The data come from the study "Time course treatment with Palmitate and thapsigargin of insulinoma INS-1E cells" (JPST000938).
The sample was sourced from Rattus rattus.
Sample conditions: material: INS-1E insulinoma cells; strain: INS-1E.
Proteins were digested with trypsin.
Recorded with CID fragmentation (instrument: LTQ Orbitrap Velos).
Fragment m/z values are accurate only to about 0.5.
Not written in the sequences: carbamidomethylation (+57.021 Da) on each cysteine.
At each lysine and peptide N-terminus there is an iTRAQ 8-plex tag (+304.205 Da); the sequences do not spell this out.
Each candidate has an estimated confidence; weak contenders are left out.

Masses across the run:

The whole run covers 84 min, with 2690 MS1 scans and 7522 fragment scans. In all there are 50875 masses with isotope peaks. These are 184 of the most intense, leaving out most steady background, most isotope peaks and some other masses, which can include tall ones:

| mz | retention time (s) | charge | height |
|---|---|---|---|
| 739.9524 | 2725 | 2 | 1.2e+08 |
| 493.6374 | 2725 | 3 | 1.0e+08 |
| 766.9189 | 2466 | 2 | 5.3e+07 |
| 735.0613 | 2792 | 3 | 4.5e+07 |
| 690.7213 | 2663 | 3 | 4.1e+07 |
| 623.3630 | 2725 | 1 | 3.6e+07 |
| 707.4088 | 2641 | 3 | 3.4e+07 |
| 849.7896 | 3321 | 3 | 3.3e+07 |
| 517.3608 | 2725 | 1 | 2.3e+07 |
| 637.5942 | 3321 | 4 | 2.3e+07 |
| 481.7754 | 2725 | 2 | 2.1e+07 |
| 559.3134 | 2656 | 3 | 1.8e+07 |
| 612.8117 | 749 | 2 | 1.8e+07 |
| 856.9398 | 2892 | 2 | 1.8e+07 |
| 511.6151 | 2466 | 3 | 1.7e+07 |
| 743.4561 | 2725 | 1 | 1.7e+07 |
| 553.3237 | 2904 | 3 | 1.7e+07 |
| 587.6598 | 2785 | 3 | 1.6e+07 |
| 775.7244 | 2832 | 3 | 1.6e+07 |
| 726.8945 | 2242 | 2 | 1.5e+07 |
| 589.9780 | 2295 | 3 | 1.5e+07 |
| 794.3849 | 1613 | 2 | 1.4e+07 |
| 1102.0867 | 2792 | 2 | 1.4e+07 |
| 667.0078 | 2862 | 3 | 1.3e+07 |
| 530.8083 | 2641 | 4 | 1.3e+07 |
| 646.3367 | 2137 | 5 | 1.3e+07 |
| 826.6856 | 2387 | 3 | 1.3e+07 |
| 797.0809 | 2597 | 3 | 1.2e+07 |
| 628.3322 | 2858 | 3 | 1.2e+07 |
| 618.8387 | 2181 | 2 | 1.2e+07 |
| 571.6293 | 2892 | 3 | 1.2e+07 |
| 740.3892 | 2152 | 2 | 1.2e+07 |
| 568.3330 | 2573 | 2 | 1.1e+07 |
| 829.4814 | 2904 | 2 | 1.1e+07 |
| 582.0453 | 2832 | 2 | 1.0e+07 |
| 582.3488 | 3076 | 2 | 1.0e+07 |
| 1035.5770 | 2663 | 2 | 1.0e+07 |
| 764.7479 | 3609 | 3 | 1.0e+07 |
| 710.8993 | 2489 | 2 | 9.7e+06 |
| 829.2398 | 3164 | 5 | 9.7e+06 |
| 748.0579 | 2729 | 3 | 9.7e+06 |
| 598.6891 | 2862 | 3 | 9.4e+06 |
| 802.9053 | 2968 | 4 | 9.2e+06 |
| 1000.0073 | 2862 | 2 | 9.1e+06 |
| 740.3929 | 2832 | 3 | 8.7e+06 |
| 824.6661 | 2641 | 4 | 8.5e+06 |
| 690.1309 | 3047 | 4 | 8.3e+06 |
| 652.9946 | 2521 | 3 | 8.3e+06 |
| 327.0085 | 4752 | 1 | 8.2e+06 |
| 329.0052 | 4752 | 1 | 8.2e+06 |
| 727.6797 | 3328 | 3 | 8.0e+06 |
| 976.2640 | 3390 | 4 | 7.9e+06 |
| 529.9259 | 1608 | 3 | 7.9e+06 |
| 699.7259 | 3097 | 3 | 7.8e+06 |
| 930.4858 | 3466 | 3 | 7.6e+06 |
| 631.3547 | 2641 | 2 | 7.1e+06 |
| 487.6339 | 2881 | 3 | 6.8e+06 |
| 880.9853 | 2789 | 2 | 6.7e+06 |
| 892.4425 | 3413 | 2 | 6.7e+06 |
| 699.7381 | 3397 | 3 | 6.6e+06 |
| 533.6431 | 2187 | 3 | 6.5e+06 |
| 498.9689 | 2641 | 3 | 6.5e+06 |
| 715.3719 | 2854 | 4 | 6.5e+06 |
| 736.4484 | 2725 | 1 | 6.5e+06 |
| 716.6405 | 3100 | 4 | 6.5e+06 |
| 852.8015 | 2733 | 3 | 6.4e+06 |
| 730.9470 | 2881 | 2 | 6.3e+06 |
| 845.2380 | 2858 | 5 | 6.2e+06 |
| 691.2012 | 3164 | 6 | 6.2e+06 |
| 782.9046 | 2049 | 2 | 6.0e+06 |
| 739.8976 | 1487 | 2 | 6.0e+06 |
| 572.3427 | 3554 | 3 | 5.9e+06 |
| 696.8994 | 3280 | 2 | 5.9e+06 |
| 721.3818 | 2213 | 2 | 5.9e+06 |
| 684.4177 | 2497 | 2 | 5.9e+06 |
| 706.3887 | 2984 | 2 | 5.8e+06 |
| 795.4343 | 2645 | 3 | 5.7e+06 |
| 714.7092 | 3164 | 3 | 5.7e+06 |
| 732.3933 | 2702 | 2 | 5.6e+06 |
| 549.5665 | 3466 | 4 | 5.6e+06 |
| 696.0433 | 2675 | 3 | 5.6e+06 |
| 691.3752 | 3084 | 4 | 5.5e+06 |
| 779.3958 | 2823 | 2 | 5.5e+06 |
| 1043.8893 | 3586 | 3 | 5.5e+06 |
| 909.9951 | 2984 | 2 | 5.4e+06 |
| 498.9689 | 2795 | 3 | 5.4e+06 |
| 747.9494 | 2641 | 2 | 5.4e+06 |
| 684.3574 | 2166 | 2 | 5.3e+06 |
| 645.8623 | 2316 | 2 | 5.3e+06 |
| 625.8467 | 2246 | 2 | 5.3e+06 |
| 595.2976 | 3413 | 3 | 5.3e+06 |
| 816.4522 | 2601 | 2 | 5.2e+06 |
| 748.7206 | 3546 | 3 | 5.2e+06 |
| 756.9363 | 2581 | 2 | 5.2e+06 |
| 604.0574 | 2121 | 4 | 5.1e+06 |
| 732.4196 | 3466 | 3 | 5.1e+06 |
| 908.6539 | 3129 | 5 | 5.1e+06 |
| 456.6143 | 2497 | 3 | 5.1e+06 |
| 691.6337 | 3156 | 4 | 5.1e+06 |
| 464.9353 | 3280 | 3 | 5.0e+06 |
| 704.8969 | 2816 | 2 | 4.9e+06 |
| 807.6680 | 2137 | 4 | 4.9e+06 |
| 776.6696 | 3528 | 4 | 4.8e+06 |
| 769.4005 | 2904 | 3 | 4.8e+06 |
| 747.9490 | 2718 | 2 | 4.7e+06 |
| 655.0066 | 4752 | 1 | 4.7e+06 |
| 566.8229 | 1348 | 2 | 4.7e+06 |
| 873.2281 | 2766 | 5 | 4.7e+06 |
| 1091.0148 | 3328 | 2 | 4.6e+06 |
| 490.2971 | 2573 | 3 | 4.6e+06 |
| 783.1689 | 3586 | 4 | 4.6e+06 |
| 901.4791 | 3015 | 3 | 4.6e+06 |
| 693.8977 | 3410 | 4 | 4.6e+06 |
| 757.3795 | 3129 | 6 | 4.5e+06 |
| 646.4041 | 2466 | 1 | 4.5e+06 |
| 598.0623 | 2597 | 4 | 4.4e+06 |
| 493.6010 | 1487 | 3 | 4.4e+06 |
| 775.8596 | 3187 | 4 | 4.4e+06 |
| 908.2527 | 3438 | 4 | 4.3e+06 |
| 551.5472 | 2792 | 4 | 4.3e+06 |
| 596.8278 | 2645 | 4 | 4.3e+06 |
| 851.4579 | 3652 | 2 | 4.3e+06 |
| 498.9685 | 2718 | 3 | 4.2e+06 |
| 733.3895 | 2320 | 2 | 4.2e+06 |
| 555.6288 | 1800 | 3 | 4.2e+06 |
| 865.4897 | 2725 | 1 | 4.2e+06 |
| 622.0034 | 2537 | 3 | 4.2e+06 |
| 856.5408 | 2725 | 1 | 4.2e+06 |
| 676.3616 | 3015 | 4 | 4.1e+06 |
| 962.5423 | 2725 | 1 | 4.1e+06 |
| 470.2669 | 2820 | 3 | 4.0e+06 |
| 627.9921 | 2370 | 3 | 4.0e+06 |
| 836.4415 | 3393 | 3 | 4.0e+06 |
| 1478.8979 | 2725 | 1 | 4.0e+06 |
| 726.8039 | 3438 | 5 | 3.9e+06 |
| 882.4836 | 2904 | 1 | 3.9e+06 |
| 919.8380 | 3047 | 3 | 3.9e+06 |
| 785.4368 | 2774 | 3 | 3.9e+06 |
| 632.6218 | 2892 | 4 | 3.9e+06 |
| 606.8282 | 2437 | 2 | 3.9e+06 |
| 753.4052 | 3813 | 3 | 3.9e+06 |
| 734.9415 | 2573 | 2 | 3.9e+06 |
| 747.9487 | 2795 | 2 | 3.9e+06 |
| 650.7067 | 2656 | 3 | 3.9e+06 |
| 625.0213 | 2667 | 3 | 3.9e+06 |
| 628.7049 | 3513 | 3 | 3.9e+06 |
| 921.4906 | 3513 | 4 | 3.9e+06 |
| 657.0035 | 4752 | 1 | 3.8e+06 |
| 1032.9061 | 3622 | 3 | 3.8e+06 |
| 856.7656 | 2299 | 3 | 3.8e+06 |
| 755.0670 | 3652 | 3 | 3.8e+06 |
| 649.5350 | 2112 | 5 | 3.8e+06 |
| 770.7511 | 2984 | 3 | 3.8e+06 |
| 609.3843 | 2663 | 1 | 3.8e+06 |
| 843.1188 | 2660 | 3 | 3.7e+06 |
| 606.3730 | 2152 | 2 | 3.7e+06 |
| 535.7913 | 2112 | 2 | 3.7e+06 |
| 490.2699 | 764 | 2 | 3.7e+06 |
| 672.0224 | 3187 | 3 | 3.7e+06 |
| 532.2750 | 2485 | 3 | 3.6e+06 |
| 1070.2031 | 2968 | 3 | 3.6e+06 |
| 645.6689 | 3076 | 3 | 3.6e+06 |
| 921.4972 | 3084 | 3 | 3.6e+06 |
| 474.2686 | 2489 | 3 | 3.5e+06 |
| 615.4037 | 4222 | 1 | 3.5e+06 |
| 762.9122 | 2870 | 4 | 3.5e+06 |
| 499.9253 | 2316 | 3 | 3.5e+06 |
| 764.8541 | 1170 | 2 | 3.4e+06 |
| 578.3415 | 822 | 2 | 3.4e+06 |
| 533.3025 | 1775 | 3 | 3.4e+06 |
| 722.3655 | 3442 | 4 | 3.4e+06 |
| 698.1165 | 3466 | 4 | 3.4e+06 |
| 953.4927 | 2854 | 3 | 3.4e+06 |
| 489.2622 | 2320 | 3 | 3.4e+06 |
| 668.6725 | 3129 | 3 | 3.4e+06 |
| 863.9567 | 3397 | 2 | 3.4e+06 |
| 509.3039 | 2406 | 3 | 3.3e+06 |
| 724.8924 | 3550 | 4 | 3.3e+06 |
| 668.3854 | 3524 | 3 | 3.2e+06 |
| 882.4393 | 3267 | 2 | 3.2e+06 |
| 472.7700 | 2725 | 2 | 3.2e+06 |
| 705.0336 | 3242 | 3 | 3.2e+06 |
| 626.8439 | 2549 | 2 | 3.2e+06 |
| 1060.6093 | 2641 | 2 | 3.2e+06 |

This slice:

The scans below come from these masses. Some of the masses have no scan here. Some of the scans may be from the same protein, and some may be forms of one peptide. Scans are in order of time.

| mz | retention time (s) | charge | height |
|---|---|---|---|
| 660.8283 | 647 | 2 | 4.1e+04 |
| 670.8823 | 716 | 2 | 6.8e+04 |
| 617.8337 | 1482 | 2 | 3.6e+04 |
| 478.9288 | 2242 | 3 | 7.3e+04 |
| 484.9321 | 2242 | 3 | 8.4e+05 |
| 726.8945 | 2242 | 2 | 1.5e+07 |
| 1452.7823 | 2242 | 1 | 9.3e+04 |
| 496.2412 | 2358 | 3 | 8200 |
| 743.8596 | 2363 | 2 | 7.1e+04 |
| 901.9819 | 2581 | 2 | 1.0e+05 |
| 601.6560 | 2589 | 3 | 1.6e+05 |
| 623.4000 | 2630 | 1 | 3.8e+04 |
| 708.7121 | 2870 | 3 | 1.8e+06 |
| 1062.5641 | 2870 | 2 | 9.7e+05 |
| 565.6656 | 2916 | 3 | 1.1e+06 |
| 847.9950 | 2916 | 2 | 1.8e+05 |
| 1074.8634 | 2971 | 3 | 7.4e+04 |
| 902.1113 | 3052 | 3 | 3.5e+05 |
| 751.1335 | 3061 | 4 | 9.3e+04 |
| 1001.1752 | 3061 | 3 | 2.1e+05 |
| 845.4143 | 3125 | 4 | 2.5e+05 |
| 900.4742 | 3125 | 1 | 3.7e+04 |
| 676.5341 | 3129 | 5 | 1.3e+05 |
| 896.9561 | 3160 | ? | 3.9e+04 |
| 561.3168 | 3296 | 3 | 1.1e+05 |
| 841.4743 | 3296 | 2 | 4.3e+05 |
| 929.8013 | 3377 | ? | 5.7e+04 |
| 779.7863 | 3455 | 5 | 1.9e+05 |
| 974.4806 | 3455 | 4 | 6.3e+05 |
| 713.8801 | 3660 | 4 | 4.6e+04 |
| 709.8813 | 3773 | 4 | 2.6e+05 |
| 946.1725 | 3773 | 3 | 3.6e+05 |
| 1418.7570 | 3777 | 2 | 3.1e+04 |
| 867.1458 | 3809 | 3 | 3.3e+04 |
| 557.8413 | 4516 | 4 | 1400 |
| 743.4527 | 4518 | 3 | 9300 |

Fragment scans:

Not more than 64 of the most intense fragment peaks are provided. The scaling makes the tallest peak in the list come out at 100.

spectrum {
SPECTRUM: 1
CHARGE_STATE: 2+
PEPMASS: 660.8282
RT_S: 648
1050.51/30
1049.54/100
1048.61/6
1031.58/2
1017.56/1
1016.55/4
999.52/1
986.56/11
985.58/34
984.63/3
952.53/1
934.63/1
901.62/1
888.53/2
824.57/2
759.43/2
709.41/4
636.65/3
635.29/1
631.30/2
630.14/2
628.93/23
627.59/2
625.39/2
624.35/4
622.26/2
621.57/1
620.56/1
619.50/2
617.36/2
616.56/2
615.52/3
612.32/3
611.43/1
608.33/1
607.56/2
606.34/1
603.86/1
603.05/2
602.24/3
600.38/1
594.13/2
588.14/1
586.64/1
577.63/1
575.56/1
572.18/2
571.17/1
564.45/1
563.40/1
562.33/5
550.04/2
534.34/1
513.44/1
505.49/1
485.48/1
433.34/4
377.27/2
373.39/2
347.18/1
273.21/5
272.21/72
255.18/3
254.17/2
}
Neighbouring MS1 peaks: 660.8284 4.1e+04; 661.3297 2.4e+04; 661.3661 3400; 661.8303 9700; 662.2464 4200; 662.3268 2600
Best hit: QEM[Oxidation]PQDPR - leaning, 75%; anything else - doubtful, 25%
Fragment annotation: 254.17 y2-H2O+ | 255.18 y2-NH3+ | 272.21 y2+ | 433.34 b1+ | 562.33 b2+ | 563.40 b2+ isotope | 612.32 y5+ | 709.41 b3+ | 759.43 y6+ | 888.53 y7+ | 1049.54 b6+ | 1050.51 b6+ isotope

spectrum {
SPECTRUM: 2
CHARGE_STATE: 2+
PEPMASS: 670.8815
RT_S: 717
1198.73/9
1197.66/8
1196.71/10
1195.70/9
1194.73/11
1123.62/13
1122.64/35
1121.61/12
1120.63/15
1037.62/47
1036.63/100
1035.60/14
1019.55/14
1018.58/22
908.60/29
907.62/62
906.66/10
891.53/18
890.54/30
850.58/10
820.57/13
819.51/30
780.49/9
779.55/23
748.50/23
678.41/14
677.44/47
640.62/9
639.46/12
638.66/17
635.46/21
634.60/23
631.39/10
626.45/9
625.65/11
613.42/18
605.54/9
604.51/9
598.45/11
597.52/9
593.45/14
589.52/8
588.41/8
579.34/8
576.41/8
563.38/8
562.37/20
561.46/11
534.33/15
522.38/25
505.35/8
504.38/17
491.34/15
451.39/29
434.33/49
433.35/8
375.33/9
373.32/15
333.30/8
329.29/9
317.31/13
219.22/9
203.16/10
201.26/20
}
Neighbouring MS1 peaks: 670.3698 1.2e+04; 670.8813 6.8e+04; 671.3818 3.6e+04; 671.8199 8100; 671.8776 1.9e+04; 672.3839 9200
Best hit: EGADAAAK - confident, 99%
Fragment annotation: 433.35 y1-H2O+ | 434.33 b1+ | 451.39 y1+ | 491.34 b2+ | 504.38 y2-H2O+ | 522.38 y2+ | 534.33 a3+ | 562.37 b3+ | 563.38 b3+ isotope | 576.41 y3-NH3+ | 593.45 y3+ | 677.44 b4+ | 678.41 b4+ isotope | 748.50 b5+ | 779.55 y5+ | 780.49 y5+ isotope | 819.51 b6+ | 820.57 b6+ isotope | 850.58 y6+ | 890.54 b7+ | 891.53 b7+ isotope | 907.62 y7+ | 908.60 y7+ isotope

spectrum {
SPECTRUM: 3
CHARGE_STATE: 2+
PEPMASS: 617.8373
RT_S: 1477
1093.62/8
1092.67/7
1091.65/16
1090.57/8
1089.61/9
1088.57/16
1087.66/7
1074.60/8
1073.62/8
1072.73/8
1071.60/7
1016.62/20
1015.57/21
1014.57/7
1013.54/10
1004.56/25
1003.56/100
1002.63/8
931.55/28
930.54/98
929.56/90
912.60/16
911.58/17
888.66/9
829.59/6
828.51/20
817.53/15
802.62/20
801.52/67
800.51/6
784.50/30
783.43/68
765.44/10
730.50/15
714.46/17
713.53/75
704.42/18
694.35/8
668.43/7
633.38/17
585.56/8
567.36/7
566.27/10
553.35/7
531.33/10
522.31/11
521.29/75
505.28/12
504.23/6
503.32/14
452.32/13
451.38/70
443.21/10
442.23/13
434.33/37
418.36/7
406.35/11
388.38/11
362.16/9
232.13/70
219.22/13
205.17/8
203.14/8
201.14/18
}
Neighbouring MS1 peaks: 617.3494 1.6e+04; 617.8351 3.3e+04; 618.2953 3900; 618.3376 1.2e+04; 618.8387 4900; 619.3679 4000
Best hit: EAQALADGR - confident, 99%
Fragment annotation: 232.13 y2+ | 406.35 a1+ | 418.36 y4+ | 434.33 b1+ | 505.28 b2+ | 531.33 y5+ | 633.38 b3+ | 704.42 b4+ | 730.50 y7+ | 800.51 b5-NH3+ | 801.52 y8+ | 802.62 y8+ isotope | 817.53 b5+ | 888.66 b6+ | 1003.56 b7+ | 1004.56 b7+ isotope

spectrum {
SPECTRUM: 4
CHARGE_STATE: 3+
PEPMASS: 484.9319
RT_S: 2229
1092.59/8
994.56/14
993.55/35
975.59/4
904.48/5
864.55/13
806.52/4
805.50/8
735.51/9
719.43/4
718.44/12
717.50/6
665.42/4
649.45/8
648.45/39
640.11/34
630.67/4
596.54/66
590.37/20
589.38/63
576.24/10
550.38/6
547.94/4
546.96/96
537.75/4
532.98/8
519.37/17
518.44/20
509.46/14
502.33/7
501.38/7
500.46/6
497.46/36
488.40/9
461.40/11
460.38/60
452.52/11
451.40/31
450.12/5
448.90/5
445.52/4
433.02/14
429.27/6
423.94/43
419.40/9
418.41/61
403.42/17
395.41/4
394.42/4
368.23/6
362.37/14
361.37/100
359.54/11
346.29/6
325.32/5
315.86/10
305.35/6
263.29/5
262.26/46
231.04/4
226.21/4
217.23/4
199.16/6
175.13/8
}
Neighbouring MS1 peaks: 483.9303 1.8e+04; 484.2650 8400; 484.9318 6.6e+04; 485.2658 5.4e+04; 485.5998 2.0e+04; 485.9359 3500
Best hit: ITESEEVVSR - confident, 99%
Fragment annotation: 175.13 y1+ | 262.26 y2+ | 361.37 y3+ | 362.37 y3+ isotope | 394.42 y7-H2O++ | 403.42 y7++ | 418.41 b1+ | 419.40 b1+ isotope | 423.94 b5-H2O++ | 433.02 b5++ | 460.38 y4+ | 461.40 y4+ isotope | 488.40 b6-H2O++ | 497.46 b6++ | 501.38 b2-H2O+ | 509.46 y9-H2O++ | 518.44 y9++ | 546.96 b7++ | 589.38 y5+ | 590.37 y5+ isotope | 596.54 b8++ | 640.11 b9++ | 648.45 b3+ | 649.45 b3+ isotope | 717.50 b4-H2O+ | 718.44 y6+ | 719.43 y6+ isotope | 735.51 b4+ | 805.50 y7+ | 806.52 y7+ isotope | 864.55 b5+ | 975.59 b6-H2O+ | 993.55 b6+ | 994.56 b6+ isotope | 1092.59 b7+

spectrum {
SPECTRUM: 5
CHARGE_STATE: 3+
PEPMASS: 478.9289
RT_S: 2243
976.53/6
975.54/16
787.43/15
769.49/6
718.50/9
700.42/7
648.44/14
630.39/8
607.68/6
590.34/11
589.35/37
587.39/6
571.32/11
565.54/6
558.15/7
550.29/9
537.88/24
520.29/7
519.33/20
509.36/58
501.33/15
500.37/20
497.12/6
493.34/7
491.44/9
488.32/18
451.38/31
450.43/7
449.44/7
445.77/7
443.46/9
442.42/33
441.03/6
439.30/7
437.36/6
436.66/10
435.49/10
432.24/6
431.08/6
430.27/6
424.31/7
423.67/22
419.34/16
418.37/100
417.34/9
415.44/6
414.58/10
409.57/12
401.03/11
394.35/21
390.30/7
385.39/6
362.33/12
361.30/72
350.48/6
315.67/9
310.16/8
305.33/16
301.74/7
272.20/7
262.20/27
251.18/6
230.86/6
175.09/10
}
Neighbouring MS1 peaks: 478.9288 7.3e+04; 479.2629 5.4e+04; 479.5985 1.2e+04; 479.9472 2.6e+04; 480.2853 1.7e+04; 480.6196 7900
Compared with scan 4, the neutral mass is about 18.01 Da lighter. Shared peaks include that scan's b1+, b3+, y1+, y2+, y3+, y5+ and y6+. Moved by the same mass, divided by the ion's charge: that scan's b5++ to 423.67, b6+ to 975.54, b6++ to 488.32, b7++ to 537.88, b8++ to 587.39.
Best hit: ITES[Dehydrated]EEVVSR - tentative, 55%; ITESE[Dehydrated]EVVSR - doubtful, 25%; IT[Dehydrated]ESEEVVSR - doubtful, 5%; anything else - doubtful, 15%
The peaks do not settle the modification site.
Fragment annotation (first sequence): 175.09 y1+ | 230.86 y4++ | 262.20 y2+ | 361.30 y3+ | 362.33 y3+ isotope | 390.30 a1+ | 394.35 y7++ | 418.37 b1+ | 419.34 b1+ isotope | 423.67 b5++ | 488.32 b6++ | 491.44 a2+ | 500.37 y9-H2O++ | 509.36 y9++ | 519.33 b2+ | 520.29 b2+ isotope | 537.88 b7++ | 571.32 y5-H2O+ | 587.39 b8++ | 589.35 y5+ | 590.34 y5+ isotope | 630.39 b3-H2O+ | 648.44 b3+ | 718.50 y6+ | 787.43 y7+ | 975.54 b6+ | 976.53 b6+ isotope

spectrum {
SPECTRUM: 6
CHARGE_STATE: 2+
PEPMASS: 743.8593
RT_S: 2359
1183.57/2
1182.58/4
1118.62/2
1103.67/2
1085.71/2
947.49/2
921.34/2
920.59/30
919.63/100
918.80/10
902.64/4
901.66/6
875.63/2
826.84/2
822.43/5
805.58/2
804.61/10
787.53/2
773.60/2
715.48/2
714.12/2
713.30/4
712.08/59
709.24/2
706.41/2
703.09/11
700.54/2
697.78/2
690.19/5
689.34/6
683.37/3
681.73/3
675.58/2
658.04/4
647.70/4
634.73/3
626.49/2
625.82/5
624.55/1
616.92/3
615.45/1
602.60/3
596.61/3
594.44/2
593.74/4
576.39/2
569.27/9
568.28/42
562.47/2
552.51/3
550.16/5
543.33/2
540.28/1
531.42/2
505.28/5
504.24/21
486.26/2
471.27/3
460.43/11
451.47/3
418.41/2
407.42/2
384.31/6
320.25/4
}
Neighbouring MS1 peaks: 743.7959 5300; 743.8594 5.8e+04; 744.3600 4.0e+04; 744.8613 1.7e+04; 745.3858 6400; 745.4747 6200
Best hit: TRLEDPSM[Oxidation]W[Dioxidation] - fairly confident, 90%
Fragment annotation: 384.31 y2+ | 460.43 b5++ | 471.27 y3+ | 550.16 y4-H2O+ | 568.28 y4+ | 569.27 y4+ isotope | 647.70 a3+ | 683.37 y5+ | 804.61 b4+ | 805.58 b4+ isotope | 901.66 b5-H2O+ | 919.63 b5+ | 920.59 b5+ isotope | 1085.71 b7-H2O+

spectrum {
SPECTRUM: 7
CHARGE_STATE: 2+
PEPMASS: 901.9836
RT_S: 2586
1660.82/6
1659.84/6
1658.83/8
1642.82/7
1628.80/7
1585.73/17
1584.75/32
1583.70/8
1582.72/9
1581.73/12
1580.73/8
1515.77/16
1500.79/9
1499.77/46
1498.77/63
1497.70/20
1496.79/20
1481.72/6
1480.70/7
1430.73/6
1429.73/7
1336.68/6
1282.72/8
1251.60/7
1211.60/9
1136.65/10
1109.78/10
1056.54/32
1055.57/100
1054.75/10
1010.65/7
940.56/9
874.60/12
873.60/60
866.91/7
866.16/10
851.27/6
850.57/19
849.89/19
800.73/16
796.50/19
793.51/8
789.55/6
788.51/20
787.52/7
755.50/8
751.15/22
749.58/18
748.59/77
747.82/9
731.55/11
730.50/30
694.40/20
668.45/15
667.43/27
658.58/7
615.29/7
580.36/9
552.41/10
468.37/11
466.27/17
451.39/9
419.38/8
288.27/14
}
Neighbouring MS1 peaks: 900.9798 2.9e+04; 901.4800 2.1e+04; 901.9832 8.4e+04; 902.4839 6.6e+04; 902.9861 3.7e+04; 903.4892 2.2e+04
Best hit: NCDVFDPVTK - confident, 99%
Fragment annotation: 419.38 b1+ | 451.39 y1+ | 552.41 y2+ | 694.40 b3+ | 730.50 y4-H2O+ | 748.59 y4+ | 749.58 y4+ isotope | 793.51 b4+ | 940.56 b5+ | 1010.65 y6+ | 1055.57 b6+ | 1056.54 b6+ isotope | 1109.78 y7+ | 1251.60 b8+

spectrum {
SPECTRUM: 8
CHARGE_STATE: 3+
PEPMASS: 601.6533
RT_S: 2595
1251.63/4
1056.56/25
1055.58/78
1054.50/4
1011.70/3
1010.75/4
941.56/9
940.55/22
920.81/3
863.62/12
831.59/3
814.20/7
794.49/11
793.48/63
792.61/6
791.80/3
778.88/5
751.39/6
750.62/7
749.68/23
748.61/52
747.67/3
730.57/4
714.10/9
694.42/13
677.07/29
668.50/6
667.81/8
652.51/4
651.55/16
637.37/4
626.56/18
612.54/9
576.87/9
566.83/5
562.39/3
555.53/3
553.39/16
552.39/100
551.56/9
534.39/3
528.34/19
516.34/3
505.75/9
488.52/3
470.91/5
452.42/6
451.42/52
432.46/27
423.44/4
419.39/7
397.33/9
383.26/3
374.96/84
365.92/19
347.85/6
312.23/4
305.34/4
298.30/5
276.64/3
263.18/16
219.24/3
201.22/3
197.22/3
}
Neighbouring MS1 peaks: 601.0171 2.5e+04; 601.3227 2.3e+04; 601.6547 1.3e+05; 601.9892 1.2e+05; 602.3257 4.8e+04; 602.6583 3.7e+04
The same neutral mass as scan 7, at another charge and at about the same time. Shared peaks include scan 7's b4+, b5+, b6+, b8+, y1+, y2+, y4+ and y6+.
Best hit: NCDVFDPVTK - confident, 99%
Fragment annotation: 374.96 y4++ | 397.33 b4++ | 419.39 b1+ | 423.44 y5-H2O++ | 432.46 y5++ | 451.42 y1+ | 452.42 y1+ isotope | 470.91 b5++ | 505.75 y6++ | 528.34 b6++ | 534.39 y2-H2O+ | 552.39 y2+ | 553.39 y2+ isotope | 555.53 y7++ | 562.39 b2-NH3+ | 576.87 b7++ | 626.56 b8++ | 651.55 y3+ | 652.51 y3+ isotope | 677.07 b9++ | 694.42 b3+ | 730.57 y4-H2O+ | 748.61 y4+ | 749.68 y4+ isotope | 793.48 b4+ | 794.49 b4+ isotope | 863.62 y5+ | 940.55 b5+ | 941.56 b5+ isotope | 1010.75 y6+ | 1011.70 y6+ isotope | 1055.58 b6+ | 1056.56 b6+ isotope | 1251.63 b8+

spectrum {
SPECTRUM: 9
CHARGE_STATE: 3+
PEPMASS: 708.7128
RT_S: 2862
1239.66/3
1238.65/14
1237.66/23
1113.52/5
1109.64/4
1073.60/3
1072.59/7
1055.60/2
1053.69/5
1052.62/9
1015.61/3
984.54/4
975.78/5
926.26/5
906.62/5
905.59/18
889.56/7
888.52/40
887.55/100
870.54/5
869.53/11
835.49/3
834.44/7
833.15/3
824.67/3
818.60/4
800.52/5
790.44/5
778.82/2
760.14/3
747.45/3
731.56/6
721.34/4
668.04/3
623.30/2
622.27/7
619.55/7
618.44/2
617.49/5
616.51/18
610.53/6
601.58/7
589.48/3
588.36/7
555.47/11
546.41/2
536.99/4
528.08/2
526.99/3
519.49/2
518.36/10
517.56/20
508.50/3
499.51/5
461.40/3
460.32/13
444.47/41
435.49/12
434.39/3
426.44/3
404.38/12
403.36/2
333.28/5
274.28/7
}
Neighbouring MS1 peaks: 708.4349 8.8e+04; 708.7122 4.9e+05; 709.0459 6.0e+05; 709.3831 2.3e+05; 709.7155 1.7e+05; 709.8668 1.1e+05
Best hit: VLVDSSFGQPTTQGEVR - confident, 99%
Fragment annotation: 274.28 y2+ | 403.36 y3+ | 404.38 b1+ | 435.49 y8-H2O++ | 444.47 y8++ | 460.32 y4+ | 461.40 y4+ isotope | 508.50 y9++ | 517.56 b2+ | 536.99 y10++ | 546.41 b8-H2O++ | 555.47 b8++ | 588.36 y5+ | 589.48 y5+ isotope | 616.51 b3+ | 617.49 b3+ isotope | 619.55 b9++ | 668.04 b10++ | 731.56 b4+ | 790.44 y7+ | 800.52 b5-H2O+ | 818.60 b5+ | 833.15 b13++ | 869.53 y8-H2O+ | 887.55 y8+ | 888.52 y8+ isotope | 905.59 b6+ | 906.62 b6+ isotope | 1015.61 y9+ | 1052.62 b7+ | 1053.69 b7+ isotope | 1055.60 y10-NH3+ | 1072.59 y10+ | 1073.60 y10+ isotope | 1109.64 b8+ | 1237.66 b9+ | 1238.65 b9+ isotope

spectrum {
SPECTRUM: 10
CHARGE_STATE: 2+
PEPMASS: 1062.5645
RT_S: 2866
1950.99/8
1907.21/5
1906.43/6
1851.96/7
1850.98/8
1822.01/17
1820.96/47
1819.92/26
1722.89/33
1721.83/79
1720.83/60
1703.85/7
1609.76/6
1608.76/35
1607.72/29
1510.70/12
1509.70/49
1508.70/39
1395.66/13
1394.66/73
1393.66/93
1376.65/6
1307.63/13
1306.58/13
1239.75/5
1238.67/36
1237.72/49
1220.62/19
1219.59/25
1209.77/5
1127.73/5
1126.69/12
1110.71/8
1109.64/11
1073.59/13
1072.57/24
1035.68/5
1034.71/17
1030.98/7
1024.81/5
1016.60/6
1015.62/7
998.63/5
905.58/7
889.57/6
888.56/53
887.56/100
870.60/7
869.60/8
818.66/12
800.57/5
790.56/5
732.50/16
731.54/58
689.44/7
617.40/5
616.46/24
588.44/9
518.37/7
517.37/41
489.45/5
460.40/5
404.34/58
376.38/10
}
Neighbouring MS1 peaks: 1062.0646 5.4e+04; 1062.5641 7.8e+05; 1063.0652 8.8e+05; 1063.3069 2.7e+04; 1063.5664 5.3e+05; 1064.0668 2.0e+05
The same neutral mass as scan 9, at another charge and at about the same time. The peaks in common include scan 9's b4+, b5+, b6+, b8+, b9+, y4+, y9+ and y10+.
Best hit: VLVDSSFGQPTTQGEVR - confident, 99%
Fragment annotation: 376.38 a1+ | 404.34 b1+ | 460.40 y4+ | 489.45 a2+ | 517.37 b2+ | 518.37 b2+ isotope | 588.44 a3+ | 616.46 b3+ | 617.40 b3+ isotope | 689.44 y6+ | 731.54 b4+ | 732.50 b4+ isotope | 800.57 b5-H2O+ | 818.66 b5+ | 887.56 y8+ or b6-H2O+ | 905.58 b6+ | 998.63 y9-NH3+ | 1015.62 y9+ | 1016.60 y9+ isotope | 1034.71 b7-H2O+ | 1035.68 b7-H2O+ isotope | 1072.57 y10+ | 1073.59 y10+ isotope | 1109.64 b8+ | 1110.71 b8+ isotope | 1209.77 a9+ | 1219.59 y11+ | 1237.72 b9+ | 1238.67 b9+ isotope | 1306.58 y12+ | 1307.63 y12+ isotope | 1376.65 y13-NH3+ | 1393.66 y13+ | 1394.66 y13+ isotope | 1508.70 y14+ | 1607.72 y15+ | 1608.76 y15+ isotope | 1720.83 y16+ | 1721.83 b14+ | 1722.89 b14+ isotope | 1850.98 b15+ | 1851.96 b15+ isotope

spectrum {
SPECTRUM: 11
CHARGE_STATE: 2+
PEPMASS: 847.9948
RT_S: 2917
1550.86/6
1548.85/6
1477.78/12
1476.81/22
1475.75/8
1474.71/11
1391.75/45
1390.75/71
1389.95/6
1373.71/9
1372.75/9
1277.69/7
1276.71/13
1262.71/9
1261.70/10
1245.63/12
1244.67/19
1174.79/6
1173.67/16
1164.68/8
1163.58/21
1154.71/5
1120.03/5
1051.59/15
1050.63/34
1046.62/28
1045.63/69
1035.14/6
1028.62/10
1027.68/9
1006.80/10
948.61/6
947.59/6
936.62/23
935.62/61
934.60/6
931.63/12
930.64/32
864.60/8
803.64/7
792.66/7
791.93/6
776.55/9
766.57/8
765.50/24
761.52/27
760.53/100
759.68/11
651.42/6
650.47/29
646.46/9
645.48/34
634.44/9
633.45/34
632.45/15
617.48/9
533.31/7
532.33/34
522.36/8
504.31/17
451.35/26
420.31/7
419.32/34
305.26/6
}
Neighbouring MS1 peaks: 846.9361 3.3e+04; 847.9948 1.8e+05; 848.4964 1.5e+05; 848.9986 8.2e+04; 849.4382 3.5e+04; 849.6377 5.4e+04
Best hit: NLLDAVDQAK - confident, 99%
Fragment annotation: 419.32 b1+ | 420.31 b1+ isotope | 451.35 y1+ | 504.31 a2+ or y2-H2O+ | 522.36 y2+ | 532.33 b2+ | 533.31 b2+ isotope | 617.48 a3+ | 632.45 y3-H2O+ | 633.45 y3-NH3+ | 634.44 y3-NH3+ isotope | 645.48 b3+ | 646.46 b3+ isotope | 650.47 y3+ | 651.42 y3+ isotope | 760.53 b4+ | 761.52 b4+ isotope | 765.50 y4+ | 766.57 y4+ isotope | 803.64 a5+ | 864.60 y5+ | 930.64 b6+ | 931.63 b6+ isotope | 935.62 y6+ | 936.62 y6+ isotope | 1027.68 b7-H2O+ | 1028.62 b7-NH3+ | 1045.63 b7+ | 1046.62 b7+ isotope | 1050.63 y7+ | 1051.59 y7+ isotope | 1163.58 y8+ | 1164.68 y8+ isotope | 1173.67 b8+ | 1174.79 b8+ isotope | 1244.67 b9+ | 1245.63 b9+ isotope | 1276.71 y9+ | 1277.69 y9+ isotope

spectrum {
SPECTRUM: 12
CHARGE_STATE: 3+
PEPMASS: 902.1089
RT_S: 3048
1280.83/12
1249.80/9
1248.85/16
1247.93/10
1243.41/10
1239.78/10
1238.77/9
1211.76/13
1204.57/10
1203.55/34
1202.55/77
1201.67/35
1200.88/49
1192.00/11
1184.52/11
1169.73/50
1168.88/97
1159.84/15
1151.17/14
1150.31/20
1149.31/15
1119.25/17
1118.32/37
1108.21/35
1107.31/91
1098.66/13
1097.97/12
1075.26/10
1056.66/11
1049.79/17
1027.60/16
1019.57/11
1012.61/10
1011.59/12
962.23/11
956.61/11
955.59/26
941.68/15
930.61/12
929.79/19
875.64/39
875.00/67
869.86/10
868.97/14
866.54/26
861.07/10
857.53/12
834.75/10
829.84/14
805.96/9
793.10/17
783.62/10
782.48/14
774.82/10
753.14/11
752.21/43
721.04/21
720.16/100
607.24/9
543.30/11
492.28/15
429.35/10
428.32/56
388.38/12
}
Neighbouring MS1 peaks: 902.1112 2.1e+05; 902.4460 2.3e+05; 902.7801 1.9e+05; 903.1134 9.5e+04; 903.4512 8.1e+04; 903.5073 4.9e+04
Best hit: TSCEFTGDILRTPVSEDM[Oxidation]LGR - fairly confident, 90%
Fragment annotation: 492.28 y4+ | 607.24 y5+ | 752.21 y13++ | 782.48 b4+ | 793.10 b11++ | 941.68 b14++ | 962.23 y17++ | 1019.57 y9+ | 1049.79 b16++ | 1107.31 b17++ | 1150.31 y20++ | 1184.52 b8-H2O+ | 1202.55 b8+ | 1203.55 b8+ isotope

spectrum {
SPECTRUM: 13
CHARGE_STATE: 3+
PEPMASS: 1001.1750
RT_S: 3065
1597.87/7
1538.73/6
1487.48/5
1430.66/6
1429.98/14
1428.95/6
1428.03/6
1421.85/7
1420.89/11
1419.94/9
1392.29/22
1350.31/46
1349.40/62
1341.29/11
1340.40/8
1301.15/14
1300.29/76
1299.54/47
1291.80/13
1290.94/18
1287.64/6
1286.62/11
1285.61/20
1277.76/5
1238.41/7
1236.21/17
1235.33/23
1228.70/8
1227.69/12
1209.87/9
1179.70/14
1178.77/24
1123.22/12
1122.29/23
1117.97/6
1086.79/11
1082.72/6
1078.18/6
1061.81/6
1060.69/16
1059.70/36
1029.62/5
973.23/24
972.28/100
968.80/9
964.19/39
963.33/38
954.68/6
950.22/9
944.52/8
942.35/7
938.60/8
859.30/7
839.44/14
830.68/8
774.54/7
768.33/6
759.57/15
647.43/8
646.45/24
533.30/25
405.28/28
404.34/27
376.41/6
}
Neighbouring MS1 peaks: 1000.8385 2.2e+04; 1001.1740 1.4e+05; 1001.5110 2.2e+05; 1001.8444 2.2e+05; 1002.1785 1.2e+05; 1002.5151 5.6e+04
Best hit: VEIIANDQGNRTTPSYVAFTDTER - confident, 99%
Fragment annotation: 376.41 a1+ | 404.34 b1+ | 405.28 y3+ | 533.30 b2+ | 646.45 b3+ | 647.43 b3+ isotope | 759.57 b4+ | 768.33 y6+ | 830.68 b5+ | 839.44 y7+ | 859.30 b13++ | 938.60 y8+ | 944.52 b6+ | 972.28 y17++ | 1029.62 y18++ | 1059.70 b7+ | 1060.69 b7+ isotope | 1086.79 y19++ | 1122.29 y20++ | 1178.77 y21++ | 1227.69 b9-NH3+ | 1228.70 b9-NH3+ isotope | 1235.33 y22++ | 1285.61 y11+ | 1286.62 y11+ isotope | 1299.54 b21++ or y23++ | 1349.40 b22++ | 1597.87 b12-H2O+

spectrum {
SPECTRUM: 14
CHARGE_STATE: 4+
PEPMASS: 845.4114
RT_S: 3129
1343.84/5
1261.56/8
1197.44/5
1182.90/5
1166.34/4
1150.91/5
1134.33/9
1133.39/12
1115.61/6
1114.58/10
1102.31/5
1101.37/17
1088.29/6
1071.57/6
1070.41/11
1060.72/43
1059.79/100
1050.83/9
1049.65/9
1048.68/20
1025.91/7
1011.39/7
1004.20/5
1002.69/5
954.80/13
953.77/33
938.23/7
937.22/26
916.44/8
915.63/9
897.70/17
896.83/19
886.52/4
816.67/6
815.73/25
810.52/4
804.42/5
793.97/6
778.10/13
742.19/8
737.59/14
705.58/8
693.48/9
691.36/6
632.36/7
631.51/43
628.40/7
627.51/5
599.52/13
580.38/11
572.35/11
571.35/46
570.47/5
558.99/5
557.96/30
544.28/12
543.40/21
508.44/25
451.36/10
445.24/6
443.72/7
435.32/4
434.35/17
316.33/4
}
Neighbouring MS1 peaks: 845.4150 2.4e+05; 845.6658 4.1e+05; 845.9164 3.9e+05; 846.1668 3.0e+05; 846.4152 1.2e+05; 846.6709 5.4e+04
Best hit: EHPW[Dioxidation]EVM[Oxidation]PDLYFYRDPEEIEK - fairly confident, 85%; anything else - doubtful, 15%
Fragment annotation: 434.35 b1+ or y1-NH3+ | 443.72 b4++ | 451.36 y1+ | 508.44 b5++ | 543.40 a2+ | 557.96 b6++ | 571.35 b2+ | 572.35 b2+ isotope | 580.38 y2+ | 631.51 b7++ | 693.48 y3+ | 737.59 b9++ | 742.19 y9++ | 778.10 b15+++ | 793.97 b10++ | 815.73 y10++ | 886.52 b4+ | 953.77 y12++ | 1048.68 y6+ | 1049.65 y6+ isotope | 1059.79 y14++ | 1114.58 b6+ | 1115.61 b6+ isotope | 1133.39 y15++ | 1166.34 b15++ | 1182.90 y16++ | 1261.56 b7+ | 1343.84 b18++

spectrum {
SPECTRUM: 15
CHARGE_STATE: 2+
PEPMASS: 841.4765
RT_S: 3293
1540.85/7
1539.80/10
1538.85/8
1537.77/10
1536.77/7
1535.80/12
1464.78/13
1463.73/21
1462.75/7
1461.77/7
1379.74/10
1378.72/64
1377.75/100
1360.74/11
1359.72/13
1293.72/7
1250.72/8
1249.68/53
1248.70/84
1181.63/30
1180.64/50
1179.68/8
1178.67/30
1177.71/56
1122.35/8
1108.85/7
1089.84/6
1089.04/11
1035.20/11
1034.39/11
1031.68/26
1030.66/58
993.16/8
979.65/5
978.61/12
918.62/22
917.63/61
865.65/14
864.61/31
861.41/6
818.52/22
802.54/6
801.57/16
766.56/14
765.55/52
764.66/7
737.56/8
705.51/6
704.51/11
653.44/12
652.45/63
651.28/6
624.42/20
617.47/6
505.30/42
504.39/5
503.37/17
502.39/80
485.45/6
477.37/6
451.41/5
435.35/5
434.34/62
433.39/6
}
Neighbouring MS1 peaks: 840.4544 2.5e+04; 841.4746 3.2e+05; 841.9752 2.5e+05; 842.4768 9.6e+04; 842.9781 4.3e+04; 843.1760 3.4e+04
Best hit: EAFLVNSDLTLR - confident, 99%
Fragment annotation: 434.34 b1+ | 435.35 b1+ isotope | 477.37 a2+ | 485.45 y4-NH3+ | 502.39 y4+ | 503.37 y4+ isotope | 505.30 b2+ | 617.47 y5+ | 624.42 a3+ | 652.45 b3+ | 653.44 b3+ isotope | 704.51 y6+ | 705.51 y6+ isotope | 737.56 a4+ | 765.55 b4+ | 766.56 b4+ isotope | 801.57 y7-NH3+ | 802.54 y7-NH3+ isotope | 818.52 y7+ | 864.61 b5+ | 865.65 b5+ isotope | 917.63 y8+ | 918.62 y8+ isotope | 978.61 b6+ | 979.65 b6+ isotope | 1030.66 y9+ | 1031.68 y9+ isotope | 1177.71 y10+ | 1178.67 y10+ isotope | 1180.64 b8+ | 1181.63 b8+ isotope | 1248.70 y11+ | 1249.68 y11+ isotope | 1293.72 b9+ | 1377.75 b10-NH3+ | 1378.72 b10-NH3+ isotope

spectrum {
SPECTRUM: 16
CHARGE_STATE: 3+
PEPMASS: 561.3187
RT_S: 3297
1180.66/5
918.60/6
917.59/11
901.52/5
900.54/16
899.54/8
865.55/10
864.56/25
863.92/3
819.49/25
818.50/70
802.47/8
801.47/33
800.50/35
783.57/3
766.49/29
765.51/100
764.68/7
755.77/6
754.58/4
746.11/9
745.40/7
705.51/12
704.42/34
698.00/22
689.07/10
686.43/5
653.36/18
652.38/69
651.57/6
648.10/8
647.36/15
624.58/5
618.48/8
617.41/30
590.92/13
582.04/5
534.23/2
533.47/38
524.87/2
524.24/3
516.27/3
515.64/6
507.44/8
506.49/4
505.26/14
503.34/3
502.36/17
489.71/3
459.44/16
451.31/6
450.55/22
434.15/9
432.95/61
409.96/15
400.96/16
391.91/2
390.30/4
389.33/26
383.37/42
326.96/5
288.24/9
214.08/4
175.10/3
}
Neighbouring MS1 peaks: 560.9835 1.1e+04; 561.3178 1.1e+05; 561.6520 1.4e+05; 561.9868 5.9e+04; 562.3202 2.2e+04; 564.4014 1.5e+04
The same neutral mass as scan 15, in a different charge state and at about the same time. The peaks in common include that scan's b4+, b5+, b8+, y4+, y5+, y6+, y7+ and y8+.
Best hit: EAFLVNSDLTLR - confident, 99%
Fragment annotation: 175.10 y1+ | 288.24 y2+ | 383.37 b4++ | 389.33 y3+ | 390.30 y3+ isotope | 400.96 y7-H2O++ | 409.96 y7++ | 432.95 b5++ | 459.44 y8++ | 502.36 y4+ | 503.34 y4+ isotope | 505.26 b2+ | 533.47 b7++ | 582.04 b8-H2O++ | 590.92 b8++ | 617.41 y5+ | 618.48 y5+ isotope | 647.36 b9++ | 652.38 b3+ | 653.36 b3+ isotope | 686.43 y6-H2O+ | 689.07 b10-H2O++ | 698.00 b10++ | 704.42 y6+ | 705.51 y6+ isotope | 754.58 b11++ | 765.51 b4+ | 766.49 b4+ isotope | 818.50 y7+ | 819.49 y7+ isotope | 864.56 b5+ | 865.55 b5+ isotope | 899.54 y8-H2O+ | 900.54 y8-NH3+ | 901.52 y8-NH3+ isotope | 917.59 y8+ | 918.60 y8+ isotope | 1180.66 b8+

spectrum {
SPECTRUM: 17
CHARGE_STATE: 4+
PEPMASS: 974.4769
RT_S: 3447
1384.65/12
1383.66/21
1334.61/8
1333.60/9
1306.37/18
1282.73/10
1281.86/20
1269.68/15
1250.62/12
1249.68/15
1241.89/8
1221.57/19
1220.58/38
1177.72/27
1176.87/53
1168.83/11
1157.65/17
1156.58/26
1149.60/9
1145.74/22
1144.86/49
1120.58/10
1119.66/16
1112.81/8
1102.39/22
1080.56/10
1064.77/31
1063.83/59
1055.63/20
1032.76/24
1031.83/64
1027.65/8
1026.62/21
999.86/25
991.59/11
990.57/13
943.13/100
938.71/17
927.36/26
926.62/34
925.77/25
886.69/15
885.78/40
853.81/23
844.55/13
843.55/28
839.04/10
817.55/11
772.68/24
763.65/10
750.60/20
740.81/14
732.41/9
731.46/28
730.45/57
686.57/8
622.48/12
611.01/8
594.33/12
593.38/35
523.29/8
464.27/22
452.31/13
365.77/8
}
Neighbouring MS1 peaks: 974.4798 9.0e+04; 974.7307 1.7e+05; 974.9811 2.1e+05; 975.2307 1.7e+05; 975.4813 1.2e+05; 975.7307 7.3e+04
Best hit: M[Dioxidation]AVQFELEDLNMRPDPEPLLTEM[Oxidation]IHEAAFR - doubtful, 20%; MAVQFELEDLNM[Dioxidation]RPDPEPLLTEM[Oxidation]IHEAAFR - doubtful, 15%; anything else - leaning, 65%
The peaks do not settle the modification site.
Fragment annotation (first sequence): 365.77 y6++ | 464.27 y4+ | 593.38 y5+ | 594.33 y5+ isotope | 611.01 y10++ | 730.45 y6+ | 731.46 y6+ isotope | 772.68 y13++ | 843.55 y7+ | 844.55 y7+ isotope | 885.78 y15++ | 943.13 y16++ | 990.57 y8+ | 1063.83 b15++ | 1119.66 y9+ | 1120.58 y9+ isotope | 1144.86 b26+++ | 1176.87 b17++ | 1220.58 y10+ | 1221.57 y10+ isotope | 1281.86 b19++ | 1306.37 y22++ | 1333.60 y11+ | 1334.61 y11+ isotope

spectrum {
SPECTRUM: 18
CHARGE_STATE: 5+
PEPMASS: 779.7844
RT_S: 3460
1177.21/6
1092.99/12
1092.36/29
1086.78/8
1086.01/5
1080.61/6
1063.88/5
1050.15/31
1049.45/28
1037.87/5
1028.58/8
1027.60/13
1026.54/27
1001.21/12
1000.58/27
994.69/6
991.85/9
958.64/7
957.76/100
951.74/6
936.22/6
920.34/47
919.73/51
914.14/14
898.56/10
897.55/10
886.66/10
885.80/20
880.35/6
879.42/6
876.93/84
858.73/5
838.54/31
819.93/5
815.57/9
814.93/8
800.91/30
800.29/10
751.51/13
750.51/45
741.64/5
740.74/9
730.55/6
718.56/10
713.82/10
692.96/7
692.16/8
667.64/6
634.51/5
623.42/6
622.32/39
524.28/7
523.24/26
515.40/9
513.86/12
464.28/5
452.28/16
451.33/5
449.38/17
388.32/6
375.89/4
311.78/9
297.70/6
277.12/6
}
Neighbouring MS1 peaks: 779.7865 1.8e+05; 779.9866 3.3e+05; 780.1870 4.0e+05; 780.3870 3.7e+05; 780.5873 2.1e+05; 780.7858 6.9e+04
Best hit: M[Oxidation]AVQFELEDLNMRPDPEPLLTEM[Dioxidation]IHEAAFR - doubtful, 25%; M[Oxidation]AVQFELEDLNM[Dioxidation]RPDPEPLLTEMIHEAAFR - doubtful, 10%; anything else - leaning, 65%
The peaks do not settle the modification site.
Fragment annotation (first sequence): 311.78 b3++ | 449.38 b5++ | 452.28 b1+ | 464.28 y4+ | 513.86 b6++ | 523.24 b2+ | 524.28 b2+ isotope | 622.32 b3+ | 623.42 b3+ isotope | 750.51 b4+ | 751.51 b4+ isotope | 838.54 y21+++ | 879.42 b5-H2O+ | 897.55 b5+ | 919.73 y23+++ | 1026.54 b6+ | 1027.60 b6+ isotope | 1049.45 y26+++

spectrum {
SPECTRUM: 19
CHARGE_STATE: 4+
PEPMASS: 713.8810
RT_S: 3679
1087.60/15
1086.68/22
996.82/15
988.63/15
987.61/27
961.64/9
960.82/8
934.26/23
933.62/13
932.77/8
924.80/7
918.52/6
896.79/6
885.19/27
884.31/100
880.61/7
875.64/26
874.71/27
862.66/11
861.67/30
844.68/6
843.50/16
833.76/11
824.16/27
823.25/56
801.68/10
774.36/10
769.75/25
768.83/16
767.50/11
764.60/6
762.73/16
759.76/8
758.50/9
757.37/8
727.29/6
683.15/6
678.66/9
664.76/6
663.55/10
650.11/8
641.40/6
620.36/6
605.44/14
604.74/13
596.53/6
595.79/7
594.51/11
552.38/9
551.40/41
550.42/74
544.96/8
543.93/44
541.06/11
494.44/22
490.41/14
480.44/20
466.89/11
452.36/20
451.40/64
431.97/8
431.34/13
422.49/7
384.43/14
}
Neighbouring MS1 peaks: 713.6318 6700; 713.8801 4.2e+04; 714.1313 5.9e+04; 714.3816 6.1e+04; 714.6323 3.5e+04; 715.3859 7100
Best hit: FVCM[Dioxidation]LVTEDNVFEAPTLVK - fairly confident, 85%; anything else - doubtful, 15%
Fragment annotation: 431.34 y5++ | 451.40 y1+ | 466.89 y6++ | 543.93 b6++ | 550.42 y2+ | 663.55 y3+ | 764.60 y4+ | 823.25 b11++ | 833.76 y12++ | 861.67 y5+ | 862.66 y5+ isotope | 884.31 y13++ | 896.79 b12++ | 932.77 y6+ | 933.62 y14++ | 987.61 b5+ | 988.63 b5+ isotope | 996.82 b14++ | 1086.68 b6+ | 1087.60 b6+ isotope

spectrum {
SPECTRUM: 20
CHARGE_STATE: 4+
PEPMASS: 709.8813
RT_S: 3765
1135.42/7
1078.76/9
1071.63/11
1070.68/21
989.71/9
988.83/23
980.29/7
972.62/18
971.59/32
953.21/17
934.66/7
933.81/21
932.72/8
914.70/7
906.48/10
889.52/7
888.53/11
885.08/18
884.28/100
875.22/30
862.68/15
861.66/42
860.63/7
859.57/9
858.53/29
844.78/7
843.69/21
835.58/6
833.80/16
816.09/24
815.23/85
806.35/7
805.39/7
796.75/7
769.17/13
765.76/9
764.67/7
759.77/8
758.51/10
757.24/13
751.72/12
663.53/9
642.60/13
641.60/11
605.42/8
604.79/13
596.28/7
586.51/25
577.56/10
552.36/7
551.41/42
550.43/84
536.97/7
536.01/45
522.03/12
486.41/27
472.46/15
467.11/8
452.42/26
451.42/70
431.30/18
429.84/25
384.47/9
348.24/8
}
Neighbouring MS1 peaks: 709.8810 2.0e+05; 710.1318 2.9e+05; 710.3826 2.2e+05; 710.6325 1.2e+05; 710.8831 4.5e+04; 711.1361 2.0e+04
Compared with scan 19, this peptide measures about 16.00 Da lighter. The peaks in common include that scan's y3+, y4+, y5+, y6+, y6++, y12++, y13++ and y14++. Shifted by that mass, divided by the ion's charge: scan 19's b5+ to 971.59, b6+ to 1070.68, b6++ to 536.01, b11++ to 815.23, b12++ to 888.53.
Best hit: FVCM[Oxidation]LVTEDNVFEAPTLVK - confident, 99%
Fragment annotation: 451.42 y1+ | 467.11 y6++ | 536.01 b6++ | 550.43 y2+ | 663.53 y3+ | 764.67 y4+ | 765.76 b10++ | 769.17 y11++ | 815.23 b11++ | 833.80 y12++ | 843.69 y5-H2O+ | 844.78 y5-H2O+ isotope | 858.53 b4+ | 859.57 b4+ isotope | 861.66 y5+ | 862.68 y5+ isotope | 875.22 y13-H2O++ | 884.28 y13++ | 888.53 b12++ | 914.70 y6-H2O+ | 932.72 y6+ | 933.81 y14++ | 953.21 b13++ | 971.59 b5+ | 972.62 b5+ isotope | 988.83 b14++ | 1070.68 b6+ | 1071.63 b6+ isotope | 1078.76 b16-H2O++

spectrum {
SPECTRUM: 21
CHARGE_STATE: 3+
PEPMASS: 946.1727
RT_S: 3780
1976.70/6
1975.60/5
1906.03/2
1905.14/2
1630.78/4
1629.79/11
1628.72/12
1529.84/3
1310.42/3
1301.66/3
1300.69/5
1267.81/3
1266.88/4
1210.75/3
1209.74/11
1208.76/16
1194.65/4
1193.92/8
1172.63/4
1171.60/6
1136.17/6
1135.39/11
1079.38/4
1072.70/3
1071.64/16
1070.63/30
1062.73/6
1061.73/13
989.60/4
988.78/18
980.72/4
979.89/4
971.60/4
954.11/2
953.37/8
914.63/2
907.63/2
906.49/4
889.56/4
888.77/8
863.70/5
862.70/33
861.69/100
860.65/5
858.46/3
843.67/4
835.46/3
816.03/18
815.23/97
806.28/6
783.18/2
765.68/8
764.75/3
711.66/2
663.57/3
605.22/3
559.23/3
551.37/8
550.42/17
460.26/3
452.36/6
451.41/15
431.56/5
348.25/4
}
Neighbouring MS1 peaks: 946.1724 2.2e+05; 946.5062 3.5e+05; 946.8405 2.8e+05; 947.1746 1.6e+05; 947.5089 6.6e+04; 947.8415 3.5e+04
Same neutral mass as scan 20, in a different charge state and at about the same time. The peaks in common include scan 20's b11++, b12++, b13++, b14++, y1+, y2+, y3+ and y5+.
Best hit: FVCM[Oxidation]LVTEDNVFEAPTLVK - confident, 99%
Fragment annotation: 431.56 y5++ | 451.41 y1+ | 452.36 b1+ | 550.42 y2+ | 663.57 y3+ | 711.66 y10++ | 815.23 b11++ | 843.67 y5-H2O+ | 858.46 b4+ | 861.69 y5+ | 862.70 y5+ isotope | 888.77 b12++ | 914.63 y6-H2O+ | 953.37 b13++ | 971.60 b5+ | 988.78 b14++ | 1061.73 y7+ | 1062.73 y7+ isotope | 1070.63 b6+ | 1071.64 b6+ isotope | 1135.39 b17-H2O++ or y17-NH3++ | 1171.60 b7+ | 1172.63 b7+ isotope | 1208.76 y8+ | 1209.74 y8+ isotope | 1300.69 b8+ | 1301.66 b8+ isotope | 1529.84 b10+ | 1628.72 b11+ | 1629.79 b11+ isotope

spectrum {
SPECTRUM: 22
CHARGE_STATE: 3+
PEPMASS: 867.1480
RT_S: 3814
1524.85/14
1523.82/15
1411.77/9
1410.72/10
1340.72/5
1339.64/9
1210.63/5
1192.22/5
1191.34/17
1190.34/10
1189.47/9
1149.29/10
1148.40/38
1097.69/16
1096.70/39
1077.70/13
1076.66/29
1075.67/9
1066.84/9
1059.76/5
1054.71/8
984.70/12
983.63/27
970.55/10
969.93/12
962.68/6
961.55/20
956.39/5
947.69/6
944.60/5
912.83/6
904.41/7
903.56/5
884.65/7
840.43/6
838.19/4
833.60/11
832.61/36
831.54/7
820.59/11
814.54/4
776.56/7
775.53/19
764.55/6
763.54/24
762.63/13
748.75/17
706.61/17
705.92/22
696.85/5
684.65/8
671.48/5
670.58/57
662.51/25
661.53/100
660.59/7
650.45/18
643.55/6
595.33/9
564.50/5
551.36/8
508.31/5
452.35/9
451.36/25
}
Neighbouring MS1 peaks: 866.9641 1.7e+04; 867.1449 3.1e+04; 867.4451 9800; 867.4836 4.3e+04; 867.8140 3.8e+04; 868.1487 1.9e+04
Best hit: M[Oxidation]VVLGYINEAIDEGNPLK - confident, 99%
Fragment annotation: 451.36 y1+ | 551.36 b2+ | 564.50 y2+ | 595.33 y8++ | 643.55 y3-H2O+ | 650.45 b3+ | 661.53 y3+ | 662.51 y3+ isotope | 670.58 b9++ | 696.85 b10-H2O++ | 705.92 b10++ | 762.63 b11++ | 763.54 b4+ | 764.55 b4+ isotope | 775.53 y4+ | 776.56 y4+ isotope | 814.54 y5-H2O+ | 820.59 b5+ | 832.61 y5+ | 833.60 y5+ isotope | 884.65 b13++ | 944.60 y6-NH3+ | 961.55 y6+ | 962.68 y6+ isotope | 969.93 b15++ | 983.63 b6+ | 984.70 b6+ isotope | 1076.66 y7+ | 1077.70 y7+ isotope | 1096.70 b7+ | 1097.69 b7+ isotope | 1210.63 b8+ | 1339.64 b9+ | 1340.72 b9+ isotope | 1410.72 b10+ | 1411.77 b10+ isotope | 1523.82 b11+ | 1524.85 b11+ isotope

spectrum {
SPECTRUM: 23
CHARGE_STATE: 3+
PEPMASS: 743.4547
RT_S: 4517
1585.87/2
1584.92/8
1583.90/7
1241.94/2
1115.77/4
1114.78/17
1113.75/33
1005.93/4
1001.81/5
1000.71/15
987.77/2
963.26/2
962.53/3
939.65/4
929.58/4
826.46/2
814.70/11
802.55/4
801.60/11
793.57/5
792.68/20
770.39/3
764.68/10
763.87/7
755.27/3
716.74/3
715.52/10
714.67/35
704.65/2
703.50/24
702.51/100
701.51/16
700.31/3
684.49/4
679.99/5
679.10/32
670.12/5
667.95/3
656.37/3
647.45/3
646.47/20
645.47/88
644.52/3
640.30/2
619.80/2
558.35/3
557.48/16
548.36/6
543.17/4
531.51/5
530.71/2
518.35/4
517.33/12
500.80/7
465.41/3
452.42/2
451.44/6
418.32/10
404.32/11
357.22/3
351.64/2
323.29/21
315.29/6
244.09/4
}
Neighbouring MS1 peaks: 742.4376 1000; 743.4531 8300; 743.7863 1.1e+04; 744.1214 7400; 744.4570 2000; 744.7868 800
Best hit: ILGIIDAIQDAVGPPK - confident, 99%
Fragment annotation: 323.29 y3++ | 418.32 b1+ | 451.44 y1+ | 452.42 y1+ isotope | 531.51 b2+ | 557.48 b8++ | 645.47 y3+ | 646.47 y3+ isotope | 670.12 b10-H2O++ | 679.10 b10++ | 701.51 b4+ | 702.51 y4+ | 703.50 y4+ isotope | 714.67 b11++ | 764.68 y12++ | 792.68 b13++ | 801.60 y5+ | 802.55 y5+ isotope | 814.70 b5+ | 929.58 b6+ | 987.77 y7+ | 1000.71 b7+ | 1001.81 b7+ isotope | 1113.75 b8+ | 1114.78 b8+ isotope | 1241.94 b9+ | 1583.90 b13+ | 1584.92 b13+ isotope

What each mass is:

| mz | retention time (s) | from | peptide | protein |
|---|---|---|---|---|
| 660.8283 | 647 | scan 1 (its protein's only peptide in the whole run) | QEM[Oxidation]PQDPR (uncertain) | Sgta, if the peptide is right (rests on one peptide) |
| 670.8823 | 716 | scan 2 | EGADAAAK | Dctn1 |
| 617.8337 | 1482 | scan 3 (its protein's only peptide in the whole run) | EAQALADGR | Evi5l (rests on one peptide) |
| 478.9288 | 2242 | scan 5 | ITES[Dehydrated]EEVVSR (site uncertain) | Lmna |
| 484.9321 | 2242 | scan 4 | ITESEEVVSR | Lmna |
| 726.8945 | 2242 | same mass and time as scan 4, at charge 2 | ITESEEVVSR | Lmna |
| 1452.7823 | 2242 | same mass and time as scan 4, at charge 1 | ITESEEVVSR | Lmna |
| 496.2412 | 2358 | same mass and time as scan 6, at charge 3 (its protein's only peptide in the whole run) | TRLEDPSM[Oxidation]W[Dioxidation] | Npy (rests on one peptide) |
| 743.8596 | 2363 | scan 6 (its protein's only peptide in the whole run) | TRLEDPSM[Oxidation]W[Dioxidation] | Npy (rests on one peptide) |
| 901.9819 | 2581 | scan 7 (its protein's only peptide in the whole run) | NCDVFDPVTK | Ivns1abp (rests on one peptide) |
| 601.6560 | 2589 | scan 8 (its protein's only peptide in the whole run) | NCDVFDPVTK | Ivns1abp (rests on one peptide) |
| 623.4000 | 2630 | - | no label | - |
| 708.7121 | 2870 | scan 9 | VLVDSSFGQPTTQGEVR | Cpsf1 |
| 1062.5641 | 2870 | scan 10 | VLVDSSFGQPTTQGEVR | Cpsf1 |
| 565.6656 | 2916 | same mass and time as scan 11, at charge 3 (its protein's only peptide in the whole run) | NLLDAVDQAK | Ptk2b (rests on one peptide) |
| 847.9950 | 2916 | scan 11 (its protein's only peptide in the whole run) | NLLDAVDQAK | Ptk2b (rests on one peptide) |
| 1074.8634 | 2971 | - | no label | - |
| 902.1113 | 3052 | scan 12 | TSCEFTGDILRTPVSEDM[Oxidation]LGR | Atp6v1b2 |
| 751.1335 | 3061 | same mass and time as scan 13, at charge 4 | VEIIANDQGNRTTPSYVAFTDTER | Hspa8 (or a close relative) |
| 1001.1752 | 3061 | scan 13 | VEIIANDQGNRTTPSYVAFTDTER | Hspa8 (or a close relative) |
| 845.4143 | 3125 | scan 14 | EHPW[Dioxidation]EVM[Oxidation]PDLYFYRDPEEIEK | Rpsa |
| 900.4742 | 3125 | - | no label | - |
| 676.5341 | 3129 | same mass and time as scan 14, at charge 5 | EHPW[Dioxidation]EVM[Oxidation]PDLYFYRDPEEIEK | Rpsa |
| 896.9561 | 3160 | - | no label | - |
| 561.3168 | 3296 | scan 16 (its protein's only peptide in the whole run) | EAFLVNSDLTLR | Orc2 (rests on one peptide) |
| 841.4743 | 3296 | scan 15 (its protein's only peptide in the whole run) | EAFLVNSDLTLR | Orc2 (rests on one peptide) |
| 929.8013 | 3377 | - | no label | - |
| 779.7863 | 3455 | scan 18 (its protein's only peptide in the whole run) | M[Oxidation]AVQFELEDLNMRPDPEPLLTEM[Dioxidation]IHEAAFR (only a guess) | Pmpca, if the peptide is right (rests on one peptide) |
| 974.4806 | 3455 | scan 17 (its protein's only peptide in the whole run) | M[Dioxidation]AVQFELEDLNMRPDPEPLLTEM[Oxidation]IHEAAFR (only a guess) | Pmpca, if the peptide is right (rests on one peptide) |
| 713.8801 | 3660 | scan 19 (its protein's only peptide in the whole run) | FVCM[Dioxidation]LVTEDNVFEAPTLVK | Alcam (rests on one peptide) |
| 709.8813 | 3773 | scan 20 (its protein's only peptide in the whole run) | FVCM[Oxidation]LVTEDNVFEAPTLVK | Alcam (rests on one peptide) |
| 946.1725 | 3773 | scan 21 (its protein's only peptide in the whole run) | FVCM[Oxidation]LVTEDNVFEAPTLVK | Alcam (rests on one peptide) |
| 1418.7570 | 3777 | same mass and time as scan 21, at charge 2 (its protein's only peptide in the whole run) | FVCM[Oxidation]LVTEDNVFEAPTLVK | Alcam (rests on one peptide) |
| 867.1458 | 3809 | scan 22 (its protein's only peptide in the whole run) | M[Oxidation]VVLGYINEAIDEGNPLK | Iqgap2 (rests on one peptide) |
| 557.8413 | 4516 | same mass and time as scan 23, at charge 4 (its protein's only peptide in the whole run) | ILGIIDAIQDAVGPPK | Cblb (rests on one peptide) |
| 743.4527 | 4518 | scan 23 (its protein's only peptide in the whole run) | ILGIIDAIQDAVGPPK | Cblb (rests on one peptide) |